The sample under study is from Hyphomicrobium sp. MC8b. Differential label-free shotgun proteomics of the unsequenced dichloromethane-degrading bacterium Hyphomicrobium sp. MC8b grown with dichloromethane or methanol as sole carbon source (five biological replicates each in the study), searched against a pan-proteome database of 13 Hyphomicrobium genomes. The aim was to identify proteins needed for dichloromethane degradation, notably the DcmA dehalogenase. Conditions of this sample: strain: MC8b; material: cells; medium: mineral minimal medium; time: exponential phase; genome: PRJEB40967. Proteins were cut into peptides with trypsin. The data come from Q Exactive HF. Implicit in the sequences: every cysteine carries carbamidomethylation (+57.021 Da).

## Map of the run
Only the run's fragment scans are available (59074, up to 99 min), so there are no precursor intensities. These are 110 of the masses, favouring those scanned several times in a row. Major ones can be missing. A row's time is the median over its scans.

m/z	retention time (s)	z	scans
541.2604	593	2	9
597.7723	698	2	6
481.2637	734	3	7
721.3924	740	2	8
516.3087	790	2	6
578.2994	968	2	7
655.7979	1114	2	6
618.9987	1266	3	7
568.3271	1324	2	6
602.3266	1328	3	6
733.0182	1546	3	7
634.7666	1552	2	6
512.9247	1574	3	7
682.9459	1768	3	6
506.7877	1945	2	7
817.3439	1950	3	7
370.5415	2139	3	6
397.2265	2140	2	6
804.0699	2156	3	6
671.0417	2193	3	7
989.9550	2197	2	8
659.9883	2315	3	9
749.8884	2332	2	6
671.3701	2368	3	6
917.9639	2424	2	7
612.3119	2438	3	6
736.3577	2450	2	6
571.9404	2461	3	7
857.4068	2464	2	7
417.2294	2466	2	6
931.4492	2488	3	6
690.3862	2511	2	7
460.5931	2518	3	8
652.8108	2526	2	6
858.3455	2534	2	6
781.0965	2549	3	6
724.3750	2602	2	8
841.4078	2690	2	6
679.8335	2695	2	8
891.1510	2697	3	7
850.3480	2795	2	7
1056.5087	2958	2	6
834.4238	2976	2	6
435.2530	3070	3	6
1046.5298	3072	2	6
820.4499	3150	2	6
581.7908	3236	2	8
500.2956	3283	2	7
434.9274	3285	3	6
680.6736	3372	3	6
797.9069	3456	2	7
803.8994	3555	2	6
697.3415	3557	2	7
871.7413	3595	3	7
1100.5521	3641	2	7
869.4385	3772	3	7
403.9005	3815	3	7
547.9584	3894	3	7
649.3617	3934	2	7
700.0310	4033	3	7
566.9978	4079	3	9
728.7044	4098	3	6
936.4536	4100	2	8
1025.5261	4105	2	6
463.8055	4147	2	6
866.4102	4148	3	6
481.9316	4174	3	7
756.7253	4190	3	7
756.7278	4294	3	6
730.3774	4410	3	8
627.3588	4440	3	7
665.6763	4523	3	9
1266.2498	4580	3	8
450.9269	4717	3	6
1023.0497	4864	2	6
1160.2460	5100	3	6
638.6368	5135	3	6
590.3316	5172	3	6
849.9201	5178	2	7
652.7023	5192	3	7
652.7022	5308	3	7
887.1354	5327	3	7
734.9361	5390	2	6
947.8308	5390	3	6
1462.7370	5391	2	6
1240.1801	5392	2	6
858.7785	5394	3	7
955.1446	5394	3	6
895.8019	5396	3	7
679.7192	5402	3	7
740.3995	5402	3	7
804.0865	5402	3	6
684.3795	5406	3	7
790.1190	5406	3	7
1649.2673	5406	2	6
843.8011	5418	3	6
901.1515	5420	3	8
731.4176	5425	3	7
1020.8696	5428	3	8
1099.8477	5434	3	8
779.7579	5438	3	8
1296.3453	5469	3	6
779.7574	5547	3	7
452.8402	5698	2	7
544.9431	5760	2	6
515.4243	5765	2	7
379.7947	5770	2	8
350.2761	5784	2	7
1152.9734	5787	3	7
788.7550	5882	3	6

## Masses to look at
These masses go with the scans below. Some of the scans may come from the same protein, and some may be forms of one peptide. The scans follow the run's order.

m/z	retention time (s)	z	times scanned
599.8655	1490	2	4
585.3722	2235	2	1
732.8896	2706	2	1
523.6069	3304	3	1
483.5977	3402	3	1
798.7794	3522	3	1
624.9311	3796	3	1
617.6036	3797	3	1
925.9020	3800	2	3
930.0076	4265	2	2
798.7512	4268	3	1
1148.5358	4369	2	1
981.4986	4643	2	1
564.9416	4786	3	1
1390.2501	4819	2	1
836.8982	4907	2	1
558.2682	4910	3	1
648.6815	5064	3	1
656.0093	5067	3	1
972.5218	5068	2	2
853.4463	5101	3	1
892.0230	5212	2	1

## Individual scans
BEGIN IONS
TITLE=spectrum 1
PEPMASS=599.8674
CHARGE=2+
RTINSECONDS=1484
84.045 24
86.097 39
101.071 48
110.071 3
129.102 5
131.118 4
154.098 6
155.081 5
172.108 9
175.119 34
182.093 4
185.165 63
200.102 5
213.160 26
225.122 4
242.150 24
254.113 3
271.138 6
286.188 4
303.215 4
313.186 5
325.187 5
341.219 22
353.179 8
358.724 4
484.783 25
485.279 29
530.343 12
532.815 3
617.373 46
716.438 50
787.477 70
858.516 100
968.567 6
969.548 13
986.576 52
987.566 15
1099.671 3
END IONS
Top hit: no peptide assigned

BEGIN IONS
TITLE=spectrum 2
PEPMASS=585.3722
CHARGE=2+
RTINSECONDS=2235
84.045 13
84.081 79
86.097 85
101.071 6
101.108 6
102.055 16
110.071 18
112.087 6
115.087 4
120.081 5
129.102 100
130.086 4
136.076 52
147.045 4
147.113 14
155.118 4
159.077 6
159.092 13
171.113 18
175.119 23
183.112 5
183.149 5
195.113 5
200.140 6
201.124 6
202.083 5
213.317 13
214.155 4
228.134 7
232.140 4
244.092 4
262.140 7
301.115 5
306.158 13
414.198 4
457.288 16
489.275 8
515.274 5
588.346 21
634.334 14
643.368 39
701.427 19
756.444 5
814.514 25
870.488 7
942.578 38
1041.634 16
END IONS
Top hit: KVQLIVSGGIR (very high, 99%)
Source protein: Glutamate synthase domain-containing protein 2 (SAMN04488557_3089, A0A1I7NRR2, Hyphomicrobium facile)
Interpreted peaks:
  84.045 imm. Q-NH3
  84.081 imm. K-NH3
  86.097 imm. L/I
  101.071 imm. Q
  101.108 a1
  112.087 imm. R-NH3
  175.119 y1
  202.083 SGG internal
  228.134 GGI internal
  489.275 y5
  588.346 y6
  701.427 y7
  814.514 y8
  942.578 y9
  1041.634 y10
Probable co-eluting peptide: LGENIWGRPK, 2+, precursor 585.33. Ions: y1 147.113, b2 171.113, b4 414.198, y4 457.288, y5 643.368, y7 870.488

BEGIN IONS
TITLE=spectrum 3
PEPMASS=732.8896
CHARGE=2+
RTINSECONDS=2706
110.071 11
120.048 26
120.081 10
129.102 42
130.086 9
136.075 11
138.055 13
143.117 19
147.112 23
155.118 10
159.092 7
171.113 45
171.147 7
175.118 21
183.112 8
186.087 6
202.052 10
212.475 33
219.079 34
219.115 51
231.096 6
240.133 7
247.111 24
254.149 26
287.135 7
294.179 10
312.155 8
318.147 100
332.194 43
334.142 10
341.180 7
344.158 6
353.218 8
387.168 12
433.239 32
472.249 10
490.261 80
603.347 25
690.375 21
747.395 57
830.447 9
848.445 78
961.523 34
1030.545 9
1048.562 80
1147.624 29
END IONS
Top hit: VAM(ox)VSLTGSIGTGQK (very high, 99%)
Source protein: Aminobutyraldehyde dehydrogenase (SAMN04488557_2568, A0A1I7NL48, Hyphomicrobium facile)
Interpreted peaks:
  129.102 y1-H2O
  130.086 y1-NH3
  143.117 a2
  147.112 y1
  171.113 b2
  186.087 GQ internal
  219.079 AM(ox) internal
  219.115 M(ox)V-CO internal
  247.111 M(ox)V internal
  254.149 b3-CH4SO
  287.135 TGQ internal
  318.147 b3
  332.194 y3
  334.142 M(ox)VS internal
  344.158 GTGQ internal
  353.218 b4-CH4SO
  433.239 y4
  472.249 y5-H2O
  490.261 y5
  603.347 y6
  690.375 y7
  747.395 y8
  848.445 y9
  961.523 y10
  1030.545 y11-H2O
  1048.562 y11
  1147.624 y12

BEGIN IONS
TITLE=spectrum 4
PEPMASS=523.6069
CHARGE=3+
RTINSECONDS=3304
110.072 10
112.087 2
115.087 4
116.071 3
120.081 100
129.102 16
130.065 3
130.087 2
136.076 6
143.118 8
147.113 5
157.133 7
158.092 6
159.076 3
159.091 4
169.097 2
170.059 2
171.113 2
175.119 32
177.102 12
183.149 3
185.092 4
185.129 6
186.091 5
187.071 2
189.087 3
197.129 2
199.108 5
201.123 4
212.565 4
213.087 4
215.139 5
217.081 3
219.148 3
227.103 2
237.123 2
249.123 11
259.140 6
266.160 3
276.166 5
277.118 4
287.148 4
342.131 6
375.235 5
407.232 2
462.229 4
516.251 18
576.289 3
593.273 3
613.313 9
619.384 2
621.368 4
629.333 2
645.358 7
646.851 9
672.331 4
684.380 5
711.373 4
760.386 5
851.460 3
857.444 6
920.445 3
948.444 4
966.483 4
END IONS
Top hit: no peptide assigned

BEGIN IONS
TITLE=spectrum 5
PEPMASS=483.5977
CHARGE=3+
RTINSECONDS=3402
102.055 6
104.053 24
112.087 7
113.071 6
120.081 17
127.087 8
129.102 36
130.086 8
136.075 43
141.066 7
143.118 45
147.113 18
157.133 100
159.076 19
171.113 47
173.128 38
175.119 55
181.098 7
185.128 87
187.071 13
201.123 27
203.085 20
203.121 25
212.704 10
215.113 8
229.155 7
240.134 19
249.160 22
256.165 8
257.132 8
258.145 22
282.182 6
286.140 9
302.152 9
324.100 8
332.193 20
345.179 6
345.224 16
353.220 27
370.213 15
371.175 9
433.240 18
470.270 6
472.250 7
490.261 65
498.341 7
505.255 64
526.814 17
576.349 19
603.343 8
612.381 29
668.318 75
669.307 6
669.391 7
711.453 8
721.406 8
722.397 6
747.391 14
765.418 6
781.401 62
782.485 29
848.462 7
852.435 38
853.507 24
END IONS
Relative to scan 3, the neutral mass is about 15.99 Da lighter. Shared peaks include that scan's b2, y1, y3, y4, y5, y6 and y8. Shifted by that mass: that scan's b3 to 302.152.
Top hit: VAMVSLTGSIGTGQK (very high, 99%)
Source protein: Aminobutyraldehyde dehydrogenase (SAMN04488557_2568, A0A1I7NL48, Hyphomicrobium facile)
Interpreted peaks:
  104.053 imm. M
  129.102 y1-H2O
  130.086 y1-NH3
  143.118 a2
  147.113 y1
  171.113 b2
  258.145 y2-NH3
  302.152 b3
  332.193 y3
  433.240 y4
  472.250 y5-H2O
  490.261 y5
  603.343 y6
  747.391 y8
Probable co-eluting peptide: IAAVNLRPL, 2+, precursor 483.81. Ions: b2 185.128, y2 229.155, b3 256.165, y4 498.341, y5 612.381, y6 711.453, y7 782.485

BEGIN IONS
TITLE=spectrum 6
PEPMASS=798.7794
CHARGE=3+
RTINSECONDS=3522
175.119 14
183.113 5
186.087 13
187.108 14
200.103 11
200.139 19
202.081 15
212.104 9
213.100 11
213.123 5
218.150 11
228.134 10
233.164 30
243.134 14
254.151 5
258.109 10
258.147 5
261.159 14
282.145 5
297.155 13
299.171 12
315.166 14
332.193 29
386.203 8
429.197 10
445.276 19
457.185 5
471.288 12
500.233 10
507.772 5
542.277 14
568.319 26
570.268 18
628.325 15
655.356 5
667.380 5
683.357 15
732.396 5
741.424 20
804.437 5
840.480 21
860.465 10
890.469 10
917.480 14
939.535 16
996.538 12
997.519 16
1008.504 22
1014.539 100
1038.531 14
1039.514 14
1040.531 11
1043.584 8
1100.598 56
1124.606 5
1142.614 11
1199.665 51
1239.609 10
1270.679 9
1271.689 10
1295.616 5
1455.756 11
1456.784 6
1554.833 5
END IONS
Top hit: KADAIE(me)VVVGQGAKPGGGGMLLGQK (low, 60%); or another sequence or form (low, 40%)
Source protein: Glutamate synthase domain-containing protein 2 (SAMN04488557_3089, A0A1I7NRR2, Hyphomicrobium facile), if the peptide is right
Interpreted peaks:
  183.113 b2-NH3
  200.139 b2
  212.104 PGG internal
  258.109 ADA internal
  258.147 y2-NH3
  297.155 b3-H2O
  299.171 LGQ internal
  315.166 b3
  332.193 y3
  386.203 b4
  445.276 y4
  457.185 PGGGGM internal
  507.772 y11(2+)
  732.396 y23(3+)
  741.424 b7
  840.480 b8
  860.465 y9
  917.480 y10
  939.535 b9
  996.538 y21-NH3(2+)
  997.519 y11-NH3
  1014.539 y11
  1124.606 b24(2+)
  1142.614 y12
  1270.679 y14
  1271.689 y14 iso1
  1455.756 y16
  1554.833 y17

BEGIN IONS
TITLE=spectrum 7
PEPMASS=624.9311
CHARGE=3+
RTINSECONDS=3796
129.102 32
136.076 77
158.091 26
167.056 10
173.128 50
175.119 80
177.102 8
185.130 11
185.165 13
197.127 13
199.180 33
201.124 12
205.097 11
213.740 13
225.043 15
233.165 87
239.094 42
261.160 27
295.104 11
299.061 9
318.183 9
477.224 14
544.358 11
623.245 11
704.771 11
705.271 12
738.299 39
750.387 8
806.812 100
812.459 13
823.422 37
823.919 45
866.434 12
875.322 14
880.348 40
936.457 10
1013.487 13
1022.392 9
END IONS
Top hit: IFGFYNAGQDCTAACR, carrying a sodium ion in place of a proton (+21.982 Da) at an undetermined site (high, 90%)
Source protein: Aminobutyraldehyde dehydrogenase (SAMN04488557_2568, A0A1I7NL48, Hyphomicrobium facile)
Interpreted peaks:
  136.076 imm. Y
  158.091 y1-NH3
  175.119 y1
  177.102 FG-CO internal
  205.097 FG internal
  233.165 a2
  261.160 b2
  318.183 b3
  477.224 y4
  623.245 y11(2+)
  704.771 y12(2+)
  705.271 y12(2+) iso1
  738.299 y6
  806.812 y14(2+)
  875.322 y7
  880.348 y15(2+)

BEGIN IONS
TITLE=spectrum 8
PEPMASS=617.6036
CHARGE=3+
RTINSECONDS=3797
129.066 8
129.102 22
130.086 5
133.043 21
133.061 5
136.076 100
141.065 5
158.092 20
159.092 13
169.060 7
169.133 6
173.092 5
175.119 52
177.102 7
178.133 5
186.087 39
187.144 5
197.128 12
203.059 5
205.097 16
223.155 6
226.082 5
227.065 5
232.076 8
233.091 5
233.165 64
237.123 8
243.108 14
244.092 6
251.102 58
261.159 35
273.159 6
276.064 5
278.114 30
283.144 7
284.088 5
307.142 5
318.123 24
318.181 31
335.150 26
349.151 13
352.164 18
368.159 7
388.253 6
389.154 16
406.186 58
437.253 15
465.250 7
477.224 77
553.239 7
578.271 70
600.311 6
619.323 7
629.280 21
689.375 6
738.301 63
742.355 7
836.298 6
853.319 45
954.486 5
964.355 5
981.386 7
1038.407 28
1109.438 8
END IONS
Against scan 7, this peptide measures about 21.98 Da lighter. Recurring here: that scan's b2, b3, y1, y4 and y6.
Top hit: IFGFYNAGQDCTAACR (very high, 99%)
Source protein: Aminobutyraldehyde dehydrogenase (SAMN04488557_2568, A0A1I7NL48, Hyphomicrobium facile)
Interpreted peaks:
  129.066 AG internal
  133.043 imm. C(cam)
  136.076 imm. Y
  158.092 y1-NH3
  173.092 TA internal
  175.119 y1
  177.102 FG-CO internal
  186.087 NA internal
  205.097 FG internal
  232.076 AC internal
  233.165 a2
  243.108 NAG internal
  244.092 QD internal
  261.159 b2
  276.064 DC internal
  278.114 YN internal
  318.123 y2-NH3
  318.181 b3
  335.150 y2
  349.151 YNA internal
  352.164 FGF internal
  368.159 GFY internal
  406.186 y3
  437.253 a4
  465.250 b4
  477.224 y4
  578.271 y5
  738.301 y6
  742.355 b6
  836.298 y7-NH3
  964.355 y8-NH3
  981.386 y8
  1038.407 y9
  1109.438 y10

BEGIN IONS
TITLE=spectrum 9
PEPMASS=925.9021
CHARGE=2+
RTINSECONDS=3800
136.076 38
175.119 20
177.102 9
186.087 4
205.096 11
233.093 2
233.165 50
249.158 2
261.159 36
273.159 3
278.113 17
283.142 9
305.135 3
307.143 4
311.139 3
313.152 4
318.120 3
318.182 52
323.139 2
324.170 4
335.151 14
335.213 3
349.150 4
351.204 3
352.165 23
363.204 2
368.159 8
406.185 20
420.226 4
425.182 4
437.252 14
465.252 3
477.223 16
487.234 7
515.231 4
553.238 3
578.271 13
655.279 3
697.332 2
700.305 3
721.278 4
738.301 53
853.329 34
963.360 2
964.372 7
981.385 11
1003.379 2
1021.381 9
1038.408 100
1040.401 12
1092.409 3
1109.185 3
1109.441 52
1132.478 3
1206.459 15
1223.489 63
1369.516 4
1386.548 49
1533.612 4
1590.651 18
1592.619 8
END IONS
The same neutral mass as scan 8, in a different charge state and at about the same time. Shared peaks include scan 8's y2, y3, y4, y5, y6, y8, y9 and y10.
Top hit: IFGFYNAGQDCTAACR (very high, 99%)
Source protein: Aminobutyraldehyde dehydrogenase (SAMN04488557_2568, A0A1I7NL48, Hyphomicrobium facile)
Interpreted peaks:
  136.076 imm. Y
  175.119 y1
  177.102 FG-CO internal
  186.087 NA internal
  205.096 FG internal
  233.165 a2
  261.159 b2
  278.113 YN internal
  283.142 FY-CO internal
  311.139 FY internal
  318.120 y2-NH3
  318.182 b3
  335.151 y2
  349.150 YNA internal
  352.165 FGF internal
  368.159 GFY internal
  406.185 y3
  425.182 FYN internal
  437.252 a4
  465.252 b4
  477.223 y4
  515.231 FGFY internal
  578.271 y5
  721.278 y6-NH3
  738.301 y6
  853.329 y7
  964.372 y8-NH3
  981.385 y8
  1021.381 y9-NH3
  1038.408 y9
  1092.409 y10-NH3
  1109.441 y10
  1206.459 y11-NH3
  1223.489 y11
  1369.516 y12-NH3
  1386.548 y12
  1533.612 y13
  1590.651 y14

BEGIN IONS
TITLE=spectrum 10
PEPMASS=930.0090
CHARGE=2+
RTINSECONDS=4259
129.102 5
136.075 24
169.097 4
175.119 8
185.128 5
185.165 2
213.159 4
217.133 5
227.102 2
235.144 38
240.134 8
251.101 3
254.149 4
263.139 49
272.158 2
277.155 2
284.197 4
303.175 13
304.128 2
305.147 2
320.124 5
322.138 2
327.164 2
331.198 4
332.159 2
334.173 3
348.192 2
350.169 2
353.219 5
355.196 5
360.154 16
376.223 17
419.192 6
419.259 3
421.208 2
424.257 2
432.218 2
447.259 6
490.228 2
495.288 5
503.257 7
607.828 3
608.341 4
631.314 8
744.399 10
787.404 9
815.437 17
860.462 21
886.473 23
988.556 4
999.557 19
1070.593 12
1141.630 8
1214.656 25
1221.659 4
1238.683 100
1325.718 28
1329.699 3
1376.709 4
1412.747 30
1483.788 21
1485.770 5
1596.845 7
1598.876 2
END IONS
Top hit: YVIASSPAALAALQAEQR (very high, 99%)
Source protein: TIGR02300 family protein (SAMN04488557_0378, A0A1I7MUX9, Hyphomicrobium facile)
Interpreted peaks:
  136.075 imm. Y
  169.097 PA internal
  175.119 y1
  185.128 IA internal
  185.165 VI-CO internal
  213.159 VI internal
  235.144 a2
  240.134 PAA internal
  254.149 IAS-H2O internal
  263.139 b2
  272.158 IAS internal
  284.197 VIA internal
  303.175 y2
  327.164 SPAA internal
  353.219 PAAL internal
  376.223 b3
  424.257 PAALA internal
  432.218 y3
  447.259 b4
  495.288 PAALAA internal
  503.257 y4
  631.314 y5
  744.399 y6
  815.437 y7
  886.473 y8
  999.557 y9
  1070.593 y10
  1141.630 y11
  1221.659 y12-NH3
  1238.683 y12
  1325.718 y13
  1412.747 y14
  1483.788 y15

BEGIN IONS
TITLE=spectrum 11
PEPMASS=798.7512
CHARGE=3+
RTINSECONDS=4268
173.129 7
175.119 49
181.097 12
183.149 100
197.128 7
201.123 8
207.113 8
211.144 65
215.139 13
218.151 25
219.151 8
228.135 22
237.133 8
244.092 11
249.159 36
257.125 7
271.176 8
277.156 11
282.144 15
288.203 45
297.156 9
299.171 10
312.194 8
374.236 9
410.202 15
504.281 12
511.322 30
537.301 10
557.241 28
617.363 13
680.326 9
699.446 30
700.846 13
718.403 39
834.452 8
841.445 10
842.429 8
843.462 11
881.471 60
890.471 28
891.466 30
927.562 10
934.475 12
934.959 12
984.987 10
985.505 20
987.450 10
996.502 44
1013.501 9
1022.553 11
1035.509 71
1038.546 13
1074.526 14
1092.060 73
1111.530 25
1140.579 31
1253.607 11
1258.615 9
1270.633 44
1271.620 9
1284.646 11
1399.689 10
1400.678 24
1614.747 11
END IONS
Top hit: IPLTTPRPSATFDDYTLSEIR via the M+1 peak (very high, 99%)
Source protein: Glutamate synthase domain-containing protein 2 (SAMN04488557_3089, A0A1I7NRR2, Hyphomicrobium facile)
Interpreted peaks:
  173.129 LS-CO internal
  175.119 y1
  183.149 a2
  197.128 LT-H2O internal
  201.123 LS internal
  211.144 b2
  215.139 LT internal
  271.176 y2-NH3
  288.203 y2
  312.194 PLT internal
  504.281 y4
  617.363 y5
  680.326 y11(2+)
  718.403 y6
  881.471 y7
  934.475 y16(2+)
  984.987 y17(2+)
  996.502 y8
  1035.509 y18(2+)
  1092.060 y19(2+)
  1111.530 y9
  1140.579 y20(2+)
  1614.747 y14

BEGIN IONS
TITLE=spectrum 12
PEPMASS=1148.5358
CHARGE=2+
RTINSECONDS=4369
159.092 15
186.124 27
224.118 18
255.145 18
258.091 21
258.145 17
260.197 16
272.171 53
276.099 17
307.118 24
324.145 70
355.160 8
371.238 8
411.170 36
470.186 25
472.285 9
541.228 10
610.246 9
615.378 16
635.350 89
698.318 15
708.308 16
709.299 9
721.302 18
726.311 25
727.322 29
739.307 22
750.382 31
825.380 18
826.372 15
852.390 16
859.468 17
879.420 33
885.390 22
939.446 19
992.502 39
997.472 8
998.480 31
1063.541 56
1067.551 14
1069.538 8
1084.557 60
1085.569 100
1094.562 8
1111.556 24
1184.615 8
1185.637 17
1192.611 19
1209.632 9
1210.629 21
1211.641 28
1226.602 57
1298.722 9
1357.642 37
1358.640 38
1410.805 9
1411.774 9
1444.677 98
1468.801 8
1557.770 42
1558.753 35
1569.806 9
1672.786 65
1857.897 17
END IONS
Top hit: MSGYGKDLSMYALEDYTVPR (very high, 99%)
Source protein: Aminobutyraldehyde dehydrogenase (SAMN04488557_2568, A0A1I7NL48, Hyphomicrobium facile)
Interpreted peaks:
  186.124 GK internal
  255.145 y2-NH3
  258.091 b3-H2O
  272.171 y2
  276.099 b3
  371.238 y3
  472.285 y4
  635.350 y5
  721.302 b7-H2O
  739.307 b7
  750.382 y6
  852.390 b8
  879.420 y7
  992.502 y8
  1063.541 y9
  1226.602 y10
  1357.642 y11
  1358.640 y11 iso1
  1444.677 y12
  1557.770 y13
  1672.786 y14
  1857.897 y16

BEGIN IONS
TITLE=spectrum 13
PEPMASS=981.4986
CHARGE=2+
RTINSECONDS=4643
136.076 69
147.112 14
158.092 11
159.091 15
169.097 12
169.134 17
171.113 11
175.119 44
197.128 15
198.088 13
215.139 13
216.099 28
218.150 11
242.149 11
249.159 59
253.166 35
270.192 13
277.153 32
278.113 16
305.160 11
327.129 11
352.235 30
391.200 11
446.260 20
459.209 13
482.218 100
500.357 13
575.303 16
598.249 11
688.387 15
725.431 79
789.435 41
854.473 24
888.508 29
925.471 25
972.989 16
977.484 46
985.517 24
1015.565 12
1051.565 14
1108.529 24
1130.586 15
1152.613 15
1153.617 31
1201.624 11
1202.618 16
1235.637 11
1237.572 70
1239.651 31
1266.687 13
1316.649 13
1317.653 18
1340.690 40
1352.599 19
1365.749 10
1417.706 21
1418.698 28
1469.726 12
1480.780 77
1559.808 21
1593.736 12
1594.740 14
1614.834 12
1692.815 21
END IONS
Top hit: IRVLQDEMPAIVDCFR (very high, 99%)
Source protein: Aminobutyraldehyde dehydrogenase (SAMN04488557_2568, A0A1I7NL48, Hyphomicrobium facile)
Interpreted peaks:
  158.092 y1-NH3
  169.097 PA internal
  175.119 y1
  242.149 LQ internal
  253.166 b2-NH3
  270.192 b2
  305.160 y2-NH3
  352.235 b3-NH3
  482.218 y3
  725.431 b6
  854.473 b7
  972.989 prec-NH3(2+)
  977.484 y8
  985.517 b8
  1108.529 y9
  1153.617 b10
  1237.572 y10
  1266.687 b11
  1352.599 y11
  1365.749 b12
  1480.780 b13
  1593.736 y13
  1594.740 y13 iso1
  1692.815 y14
Probable co-eluting peptide: LYNTETSTYVTLEDLAK, 2+, precursor 980.99. Ions: y1 147.112, y2 218.150, b2 277.153, b3 391.200, y4 446.260, y5 575.303, y6 688.387, y7 789.435, y8 888.508, y9 1051.565, y10 1152.613, y11 1239.651, y12 1340.690

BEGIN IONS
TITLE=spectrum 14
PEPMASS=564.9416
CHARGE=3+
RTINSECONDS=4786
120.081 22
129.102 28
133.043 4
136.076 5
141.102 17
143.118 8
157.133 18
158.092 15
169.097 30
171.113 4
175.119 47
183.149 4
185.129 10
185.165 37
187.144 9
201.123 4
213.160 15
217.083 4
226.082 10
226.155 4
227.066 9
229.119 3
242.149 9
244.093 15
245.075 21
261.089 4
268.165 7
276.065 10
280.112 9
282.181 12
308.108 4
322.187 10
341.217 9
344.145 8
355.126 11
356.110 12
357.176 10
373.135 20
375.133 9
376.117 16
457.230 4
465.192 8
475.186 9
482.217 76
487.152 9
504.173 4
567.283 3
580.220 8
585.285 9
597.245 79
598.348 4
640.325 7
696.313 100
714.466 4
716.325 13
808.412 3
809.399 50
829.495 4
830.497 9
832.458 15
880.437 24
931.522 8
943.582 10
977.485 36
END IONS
Against scan 13, the neutral mass is about 269.18 Da lighter. Recurring here: that scan's y1, y3 and y8. Moved by the same mass: scan 13's b7 to 585.285 (b5 here), b8 to 716.325 (b6 here).
Top hit: VLQDEMPAIVDCFR (very high, 99%)
Source protein: Aminobutyraldehyde dehydrogenase (SAMN04488557_2568, A0A1I7NL48, Hyphomicrobium facile)
Interpreted peaks:
  120.081 imm. F
  133.043 imm. C(cam)
  141.102 PA-CO internal
  157.133 AI-CO internal
  158.092 y1-NH3
  169.097 PA internal
  175.119 y1
  185.129 AI internal
  185.165 a2
  213.160 b2
  217.083 DE-CO internal
  227.066 DE-H2O internal
  242.149 LQ internal
  244.093 QD internal
  245.075 DE internal
  261.089 EM internal
  276.065 DC internal
  280.112 CF-CO internal
  282.181 PAI internal
  308.108 CF internal
  322.187 y2
  341.217 b3
  355.126 QDE-H2O internal
  357.176 LQD internal
  373.135 QDE internal
  375.133 VDC internal
  376.117 DEM internal
  465.192 y3-NH3
  482.217 y3
  504.173 QDEM internal
  567.283 b5-H2O
  580.220 y4-NH3
  585.285 b5
  597.245 y4
  696.313 y5
  716.325 b6
  809.399 y6
  880.437 y7
  977.485 y8

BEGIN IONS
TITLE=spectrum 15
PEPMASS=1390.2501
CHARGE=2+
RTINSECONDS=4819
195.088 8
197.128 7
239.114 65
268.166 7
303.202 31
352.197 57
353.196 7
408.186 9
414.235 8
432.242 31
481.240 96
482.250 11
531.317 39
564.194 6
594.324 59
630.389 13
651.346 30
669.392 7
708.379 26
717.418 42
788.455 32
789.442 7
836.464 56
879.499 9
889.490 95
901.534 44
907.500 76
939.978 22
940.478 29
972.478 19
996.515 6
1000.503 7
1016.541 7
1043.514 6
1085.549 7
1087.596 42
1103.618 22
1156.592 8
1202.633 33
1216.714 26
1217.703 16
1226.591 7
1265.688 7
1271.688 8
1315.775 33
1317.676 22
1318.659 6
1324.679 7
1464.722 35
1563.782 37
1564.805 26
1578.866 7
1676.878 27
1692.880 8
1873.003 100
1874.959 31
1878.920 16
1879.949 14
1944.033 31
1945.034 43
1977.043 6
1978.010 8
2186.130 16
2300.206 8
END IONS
Top hit: THLELGGKAPVIVFDDADIASVVEGVK (very high, 99%)
Source protein: Aminobutyraldehyde dehydrogenase (SAMN04488557_2568, A0A1I7NL48, Hyphomicrobium facile)
Interpreted peaks:
  197.128 PV internal
  239.114 b2
  268.166 APV internal
  303.202 y3
  352.197 b3
  414.235 y4-H2O
  432.242 y4
  481.240 b4
  531.317 y5
  594.324 b5
  630.389 y6
  651.346 b6
  708.379 b7
  717.418 y7
  788.455 y8
  789.442 b15(2+)
  836.464 b8
  879.499 a9
  889.490 b9-H2O
  901.534 y9
  907.500 b9
  939.978 b18(2+)
  940.478 b18(2+) iso1
  996.515 b19(2+)
  1087.596 y11
  1103.618 b11
  1202.633 y12
  1216.714 b12
  1315.775 b13
  1317.676 y13
  1464.722 y14
  1563.782 y15
  1676.878 y16
  1692.880 b16
  1873.003 y18
  1944.033 y19
  1945.034 y19 iso1
  2186.130 y22

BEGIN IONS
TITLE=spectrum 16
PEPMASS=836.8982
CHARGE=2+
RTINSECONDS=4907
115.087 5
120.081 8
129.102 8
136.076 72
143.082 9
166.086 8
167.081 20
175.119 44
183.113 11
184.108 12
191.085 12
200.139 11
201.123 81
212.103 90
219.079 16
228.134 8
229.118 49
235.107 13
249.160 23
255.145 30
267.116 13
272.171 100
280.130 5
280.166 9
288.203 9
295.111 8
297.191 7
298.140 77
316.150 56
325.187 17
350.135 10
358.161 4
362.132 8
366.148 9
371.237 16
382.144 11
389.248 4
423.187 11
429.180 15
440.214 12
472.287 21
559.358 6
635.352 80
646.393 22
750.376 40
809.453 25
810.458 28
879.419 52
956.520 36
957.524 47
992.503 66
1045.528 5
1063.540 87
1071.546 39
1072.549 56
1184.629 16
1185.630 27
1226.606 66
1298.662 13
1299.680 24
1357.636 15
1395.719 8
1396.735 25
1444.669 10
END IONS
Relative to scan 12, the neutral mass is about 623.28 Da lighter. Recurring here: scan 12's y5, y6, y7, y8, y9, y10, y11 and y12. Moved by the same mass: scan 12's b8 to 229.118 (b2 here).
Top hit: DLSMYALEDYTVPR (very high, 99%)
Source protein: Aminobutyraldehyde dehydrogenase (SAMN04488557_2568, A0A1I7NL48, Hyphomicrobium facile)
Interpreted peaks:
  136.076 imm. Y
  175.119 y1
  191.085 SM-CO internal
  201.123 a2
  219.079 SM internal
  229.118 b2
  235.107 YA internal
  255.145 y2-NH3
  267.116 MY-CO internal
  272.171 y2
  295.111 MY internal
  298.140 b3-H2O
  316.150 b3
  358.161 LED internal
  366.148 MYA internal
  371.237 y3
  382.144 SMY internal
  429.180 b4-H2O
  440.214 y7(2+)
  472.287 y4
  635.352 y5
  750.376 y6
  879.419 y7
  992.503 y8
  1045.528 y9-H2O
  1063.540 y9
  1226.606 y10
  1357.636 y11
  1444.669 y12
Probable co-eluting peptide: LYPNIDFYSGITLR, 2+, precursor 836.44. Ions: y2 288.203, y3 389.248, y5 559.358, y7 809.453, y8 956.520, y9 1071.546, y10 1184.629, y12 1395.719

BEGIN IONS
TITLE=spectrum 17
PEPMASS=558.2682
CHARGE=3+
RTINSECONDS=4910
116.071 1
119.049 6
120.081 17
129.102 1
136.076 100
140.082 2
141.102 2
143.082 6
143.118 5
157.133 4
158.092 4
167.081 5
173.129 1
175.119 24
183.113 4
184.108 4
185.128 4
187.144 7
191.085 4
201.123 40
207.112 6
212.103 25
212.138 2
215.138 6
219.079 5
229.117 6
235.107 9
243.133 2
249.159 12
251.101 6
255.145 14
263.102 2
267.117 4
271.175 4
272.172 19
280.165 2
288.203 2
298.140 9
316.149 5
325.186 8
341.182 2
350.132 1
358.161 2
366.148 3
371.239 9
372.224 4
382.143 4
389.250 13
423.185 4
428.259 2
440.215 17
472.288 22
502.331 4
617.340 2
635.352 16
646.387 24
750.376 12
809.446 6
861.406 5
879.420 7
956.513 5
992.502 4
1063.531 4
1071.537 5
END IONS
The same neutral mass as scan 16, at another charge and at about the same time. Recurring here: scan 16's y3, y4, y5, y6, y7, y7(2+), y8 and y9.
Top hit: DLSMYALEDYTVPR (very high, 99%)
Source protein: Aminobutyraldehyde dehydrogenase (SAMN04488557_2568, A0A1I7NL48, Hyphomicrobium facile)
Interpreted peaks:
  136.076 imm. Y
  157.133 AL-CO internal
  158.092 y1-NH3
  175.119 y1
  185.128 AL internal
  191.085 SM-CO internal
  201.123 a2
  207.112 YA-CO internal
  215.138 LE-CO internal
  219.079 SM internal
  229.117 b2
  235.107 YA internal
  243.133 LE internal
  255.145 y2-NH3
  272.172 y2
  298.140 b3-H2O
  316.149 b3
  358.161 LED internal
  366.148 MYA internal
  371.239 y3
  382.143 SMY internal
  440.215 y7(2+)
  472.288 y4
  617.340 y5-H2O
  635.352 y5
  750.376 y6
  861.406 y7-H2O
  879.420 y7
  992.502 y8
  1063.531 y9

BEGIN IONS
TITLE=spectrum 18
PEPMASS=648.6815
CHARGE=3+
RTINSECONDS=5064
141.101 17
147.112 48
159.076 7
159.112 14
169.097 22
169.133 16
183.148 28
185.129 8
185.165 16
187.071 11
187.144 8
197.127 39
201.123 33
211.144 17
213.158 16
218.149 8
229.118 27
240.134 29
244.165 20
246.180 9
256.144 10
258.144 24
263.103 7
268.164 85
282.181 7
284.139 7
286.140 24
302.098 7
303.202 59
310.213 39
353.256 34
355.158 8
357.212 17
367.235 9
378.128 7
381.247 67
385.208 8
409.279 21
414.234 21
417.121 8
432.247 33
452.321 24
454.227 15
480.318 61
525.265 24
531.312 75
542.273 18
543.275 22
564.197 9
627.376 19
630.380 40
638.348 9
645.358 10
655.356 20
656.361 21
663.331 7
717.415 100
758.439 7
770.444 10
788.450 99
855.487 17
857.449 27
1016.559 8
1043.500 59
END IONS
Compared with scan 15, this peptide measures about 835.46 Da lighter. The peaks in common include scan 15's y3, y4, y5, y6, y7 and y8. Moved by the same mass: that scan's b12 to 381.247 (b4 here), b13 to 480.318 (b5 here).
Top hit: APVIVFDDADIASVVEGVK (very high, 99%)
Source protein: Aminobutyraldehyde dehydrogenase (SAMN04488557_2568, A0A1I7NL48, Hyphomicrobium facile)
Interpreted peaks:
  141.101 a2
  147.112 y1
  159.076 AS internal
  169.097 b2
  169.133 PV-CO internal
  185.129 IA internal
  185.165 VI-CO internal
  187.071 DA internal
  197.127 PV internal
  201.123 DI-CO internal
  213.158 VI internal
  229.118 DI internal
  240.134 ASV-H2O internal
  246.180 y2
  258.144 ASV internal
  263.103 FD internal
  268.164 b3
  286.140 VEG internal
  302.098 DDA internal
  303.202 y3
  310.213 PVI internal
  353.256 a4
  357.212 ASVV internal
  378.128 FDD internal
  381.247 b4
  385.208 VVEG internal
  409.279 PVIV internal
  414.234 y4-H2O
  417.121 DDAD internal
  432.247 y4
  452.321 a5
  480.318 b5
  531.312 y5
  627.376 b6
  630.380 y6
  717.415 y7
  770.444 y8-H2O
  788.450 y8
  857.449 b8
  1016.559 y10
  1043.500 b10

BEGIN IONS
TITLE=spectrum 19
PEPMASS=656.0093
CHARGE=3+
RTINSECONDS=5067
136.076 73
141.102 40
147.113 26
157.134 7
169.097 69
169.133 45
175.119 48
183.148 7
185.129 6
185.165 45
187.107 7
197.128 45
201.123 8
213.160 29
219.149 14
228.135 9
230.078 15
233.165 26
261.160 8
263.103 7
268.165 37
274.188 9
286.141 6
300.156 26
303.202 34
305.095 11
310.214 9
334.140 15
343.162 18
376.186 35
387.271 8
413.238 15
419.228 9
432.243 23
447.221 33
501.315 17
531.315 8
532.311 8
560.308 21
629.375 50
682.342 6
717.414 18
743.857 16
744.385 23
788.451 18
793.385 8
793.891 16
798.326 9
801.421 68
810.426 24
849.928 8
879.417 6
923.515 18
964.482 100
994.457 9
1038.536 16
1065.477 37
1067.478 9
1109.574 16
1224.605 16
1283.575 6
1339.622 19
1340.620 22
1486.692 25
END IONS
Relative to scan 18, the neutral mass is about 21.98 Da heavier. Shared peaks include that scan's b2, b3, y1, y3, y4, y5, y7 and y8. Moved by the same mass: that scan's b10 to 1065.477, y10 to 1038.536.
Top hit: APVIVFDDADIASVVEGVK, carrying a sodium ion in place of a proton (+21.982 Da) at an undetermined site (high, 90%)
Source protein: Aminobutyraldehyde dehydrogenase (SAMN04488557_2568, A0A1I7NL48, Hyphomicrobium facile)
Interpreted peaks:
  141.102 a2
  147.113 y1
  169.097 b2
  268.165 b3
  286.141 VEG internal
  303.202 y3
  310.214 PVI internal
  432.243 y4
  531.315 y5
  717.414 y7
  743.857 y14(2+)
  788.451 y8
  793.385 y15(2+)
  849.928 y16(2+)
  1038.536 y10
  1065.477 b10
  1109.574 y11
  1224.605 y12
  1339.622 y13
  1340.620 y13 iso1
  1486.692 y14

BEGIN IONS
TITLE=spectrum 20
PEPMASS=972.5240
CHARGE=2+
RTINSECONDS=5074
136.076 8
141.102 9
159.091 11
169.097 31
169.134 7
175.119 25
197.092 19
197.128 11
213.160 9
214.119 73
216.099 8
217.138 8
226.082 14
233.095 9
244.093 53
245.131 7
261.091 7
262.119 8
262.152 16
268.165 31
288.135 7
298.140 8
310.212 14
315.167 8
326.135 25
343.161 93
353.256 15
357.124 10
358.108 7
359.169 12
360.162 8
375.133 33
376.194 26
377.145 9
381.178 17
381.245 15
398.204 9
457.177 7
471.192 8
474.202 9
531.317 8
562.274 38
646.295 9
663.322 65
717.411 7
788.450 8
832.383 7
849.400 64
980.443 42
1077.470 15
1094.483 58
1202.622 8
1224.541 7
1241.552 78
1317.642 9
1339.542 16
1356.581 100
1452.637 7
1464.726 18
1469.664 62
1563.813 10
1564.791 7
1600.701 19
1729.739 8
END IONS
Same neutral mass as scan 18, at another charge and at about the same time. Recurring here: scan 18's b2, b3, b4, y5, y7 and y8.
Top hit: APVIVFDDADIASVVEGVK (high, 90%)
Source protein: Aminobutyraldehyde dehydrogenase (SAMN04488557_2568, A0A1I7NL48, Hyphomicrobium facile)
Interpreted peaks:
  141.102 a2
  169.097 b2
  268.165 b3
  353.256 a4
  381.245 b4
  531.317 y5
  717.411 y7
  788.450 y8
  1202.622 y12
  1317.642 y13
  1464.726 y14
  1563.813 y15

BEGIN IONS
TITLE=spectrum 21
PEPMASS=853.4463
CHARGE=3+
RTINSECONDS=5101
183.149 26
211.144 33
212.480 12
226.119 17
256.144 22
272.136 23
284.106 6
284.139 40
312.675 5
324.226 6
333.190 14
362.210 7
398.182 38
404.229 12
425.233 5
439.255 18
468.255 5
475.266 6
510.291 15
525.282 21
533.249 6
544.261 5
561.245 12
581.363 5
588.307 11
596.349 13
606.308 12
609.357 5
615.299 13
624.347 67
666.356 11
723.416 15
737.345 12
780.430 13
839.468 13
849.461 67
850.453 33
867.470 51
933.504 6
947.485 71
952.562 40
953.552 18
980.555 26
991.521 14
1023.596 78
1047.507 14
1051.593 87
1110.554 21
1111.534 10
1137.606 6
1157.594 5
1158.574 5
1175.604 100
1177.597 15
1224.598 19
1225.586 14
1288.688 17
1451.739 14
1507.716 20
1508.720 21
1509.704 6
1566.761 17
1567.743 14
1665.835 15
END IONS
Top hit: RDPVGVVGSIAPWNYPLMMAAWK (high, 90%)
Source protein: Aminobutyraldehyde dehydrogenase (SAMN04488557_2568, A0A1I7NL48, Hyphomicrobium facile)
Interpreted peaks:
  183.149 PL-CO internal
  211.144 PL internal
  226.119 b4-NH3(2+)
  256.144 PW-CO internal
  272.136 b2
  284.139 PW internal
  312.675 b6(2+)
  333.190 y2
  362.210 b7(2+)
  398.182 PWN internal
  404.229 y3
  425.233 b9-H2O(2+)
  468.255 b4
  475.266 y4
  525.282 b5
  544.261 PLMMA internal
  561.245 PWNY internal
  596.349 a6
  606.308 y5
  615.299 PLMMAA internal
  624.347 b6
  723.416 b7
  737.345 y6
  780.430 b8
  839.468 a9
  849.461 b9-H2O
  850.453 b9-NH3
  867.470 b9
  947.485 y8
  952.562 a10
  980.555 b10
  1023.596 a11
  1051.593 b11
  1110.554 y9
  1224.598 y10
  1507.716 y12
  1508.720 y12 iso1

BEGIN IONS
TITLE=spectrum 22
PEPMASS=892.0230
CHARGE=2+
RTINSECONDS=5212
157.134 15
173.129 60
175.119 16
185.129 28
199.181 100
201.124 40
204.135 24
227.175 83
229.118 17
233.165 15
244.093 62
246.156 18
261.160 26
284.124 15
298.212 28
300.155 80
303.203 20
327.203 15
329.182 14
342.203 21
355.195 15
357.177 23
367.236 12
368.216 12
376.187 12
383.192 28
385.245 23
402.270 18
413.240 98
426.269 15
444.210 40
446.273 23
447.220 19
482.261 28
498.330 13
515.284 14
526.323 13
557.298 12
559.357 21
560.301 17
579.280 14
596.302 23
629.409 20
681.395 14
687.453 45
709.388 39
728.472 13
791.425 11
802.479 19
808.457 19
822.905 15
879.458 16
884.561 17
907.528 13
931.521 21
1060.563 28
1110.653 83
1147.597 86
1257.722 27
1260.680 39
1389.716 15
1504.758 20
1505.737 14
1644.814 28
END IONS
Top hit: IIADIFPEGVVNIVVGK (very high, 99%)
Source protein: Aminobutyraldehyde dehydrogenase (SAMN04488557_2568, A0A1I7NL48, Hyphomicrobium facile)
Interpreted peaks:
  199.181 a2
  204.135 y2
  227.175 b2
  284.124 PEG internal
  298.212 b3
  300.155 IAD internal
  303.203 y3
  327.203 VNI internal
  376.187 DIF internal
  383.192 PEGV internal
  385.245 y4-NH3
  402.270 y4
  413.240 b4
  426.269 VVNI internal
  482.261 PEGVV internal
  498.330 y5-NH3
  526.323 b5
  596.302 PEGVVN internal
  728.472 y7
  884.561 y9
  1110.653 y11
  1257.722 y12
Probable co-eluting peptide: SLQDIIAILGM(ox)DELSEEDKLTVAR, 3+, precursor 892.46. Ions: y1 175.119, b2 201.124, y2 246.156, b3 329.182, b4 444.210, y4 446.273, y5 559.357, y6 687.453, y7 802.479, y8 931.521, y9 1060.563, y10 1147.597, y11 1260.680, y12 1389.716, y13 1504.758

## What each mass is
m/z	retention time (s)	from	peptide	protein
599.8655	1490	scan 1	no label	-
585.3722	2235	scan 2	KVQLIVSGGIR	Glutamate synthase domain-containing protein 2 (A0A1I7NRR2)
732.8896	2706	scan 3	VAM(ox)VSLTGSIGTGQK	Aminobutyraldehyde dehydrogenase (A0A1I7NL48)
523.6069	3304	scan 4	no label	-
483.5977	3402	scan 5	VAMVSLTGSIGTGQK	Aminobutyraldehyde dehydrogenase (A0A1I7NL48)
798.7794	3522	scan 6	KADAIE(me)VVVGQGAKPGGGGMLLGQK (uncertain)	Glutamate synthase domain-containing protein 2 (A0A1I7NRR2), if the peptide is right
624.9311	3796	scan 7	IFGFYNAGQDCTAACR with a sodium ion in place of a proton (+21.982 Da); the site is not settled	Aminobutyraldehyde dehydrogenase (A0A1I7NL48)
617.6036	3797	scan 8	IFGFYNAGQDCTAACR	Aminobutyraldehyde dehydrogenase (A0A1I7NL48)
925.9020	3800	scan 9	IFGFYNAGQDCTAACR	Aminobutyraldehyde dehydrogenase (A0A1I7NL48)
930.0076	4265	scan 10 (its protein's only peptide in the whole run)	YVIASSPAALAALQAEQR	TIGR02300 family protein (A0A1I7MUX9) (rests on one peptide)
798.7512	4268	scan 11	IPLTTPRPSATFDDYTLSEIR via the M+1 peak	Glutamate synthase domain-containing protein 2 (A0A1I7NRR2)
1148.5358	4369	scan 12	MSGYGKDLSMYALEDYTVPR	Aminobutyraldehyde dehydrogenase (A0A1I7NL48)
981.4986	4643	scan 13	IRVLQDEMPAIVDCFR	Aminobutyraldehyde dehydrogenase (A0A1I7NL48)
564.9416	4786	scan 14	VLQDEMPAIVDCFR	Aminobutyraldehyde dehydrogenase (A0A1I7NL48)
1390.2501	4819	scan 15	THLELGGKAPVIVFDDADIASVVEGVK	Aminobutyraldehyde dehydrogenase (A0A1I7NL48)
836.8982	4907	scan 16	DLSMYALEDYTVPR	Aminobutyraldehyde dehydrogenase (A0A1I7NL48)
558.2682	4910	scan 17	DLSMYALEDYTVPR	Aminobutyraldehyde dehydrogenase (A0A1I7NL48)
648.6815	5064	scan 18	APVIVFDDADIASVVEGVK	Aminobutyraldehyde dehydrogenase (A0A1I7NL48)
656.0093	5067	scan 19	APVIVFDDADIASVVEGVK plus a sodium ion in place of a proton (+21.982 Da), site not determined	Aminobutyraldehyde dehydrogenase (A0A1I7NL48)
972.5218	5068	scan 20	APVIVFDDADIASVVEGVK	Aminobutyraldehyde dehydrogenase (A0A1I7NL48)
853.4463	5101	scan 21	RDPVGVVGSIAPWNYPLMMAAWK	Aminobutyraldehyde dehydrogenase (A0A1I7NL48)
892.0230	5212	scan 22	IIADIFPEGVVNIVVGK	Aminobutyraldehyde dehydrogenase (A0A1I7NL48)

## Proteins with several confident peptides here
- Scans 2 and 11: 2 peptides of Glutamate synthase domain-containing protein 2 (SAMN04488557_3089, A0A1I7NRR2, Hyphomicrobium facile). These scans cover residues 5-25 and 295-305 of its 445 residues. Scan 6 may belong here too.
- Scans 3, 5, 7, 8, 9, 12, 13, 14, 15, 16, 17, 18, 19, 20, 21 and 22: 10 peptides of Aminobutyraldehyde dehydrogenase (SAMN04488557_2568, A0A1I7NL48, Hyphomicrobium facile). These scans cover residues 95-110, 137-159, 188-204, 218-232, 244-286 and 450-469 of its 475 residues.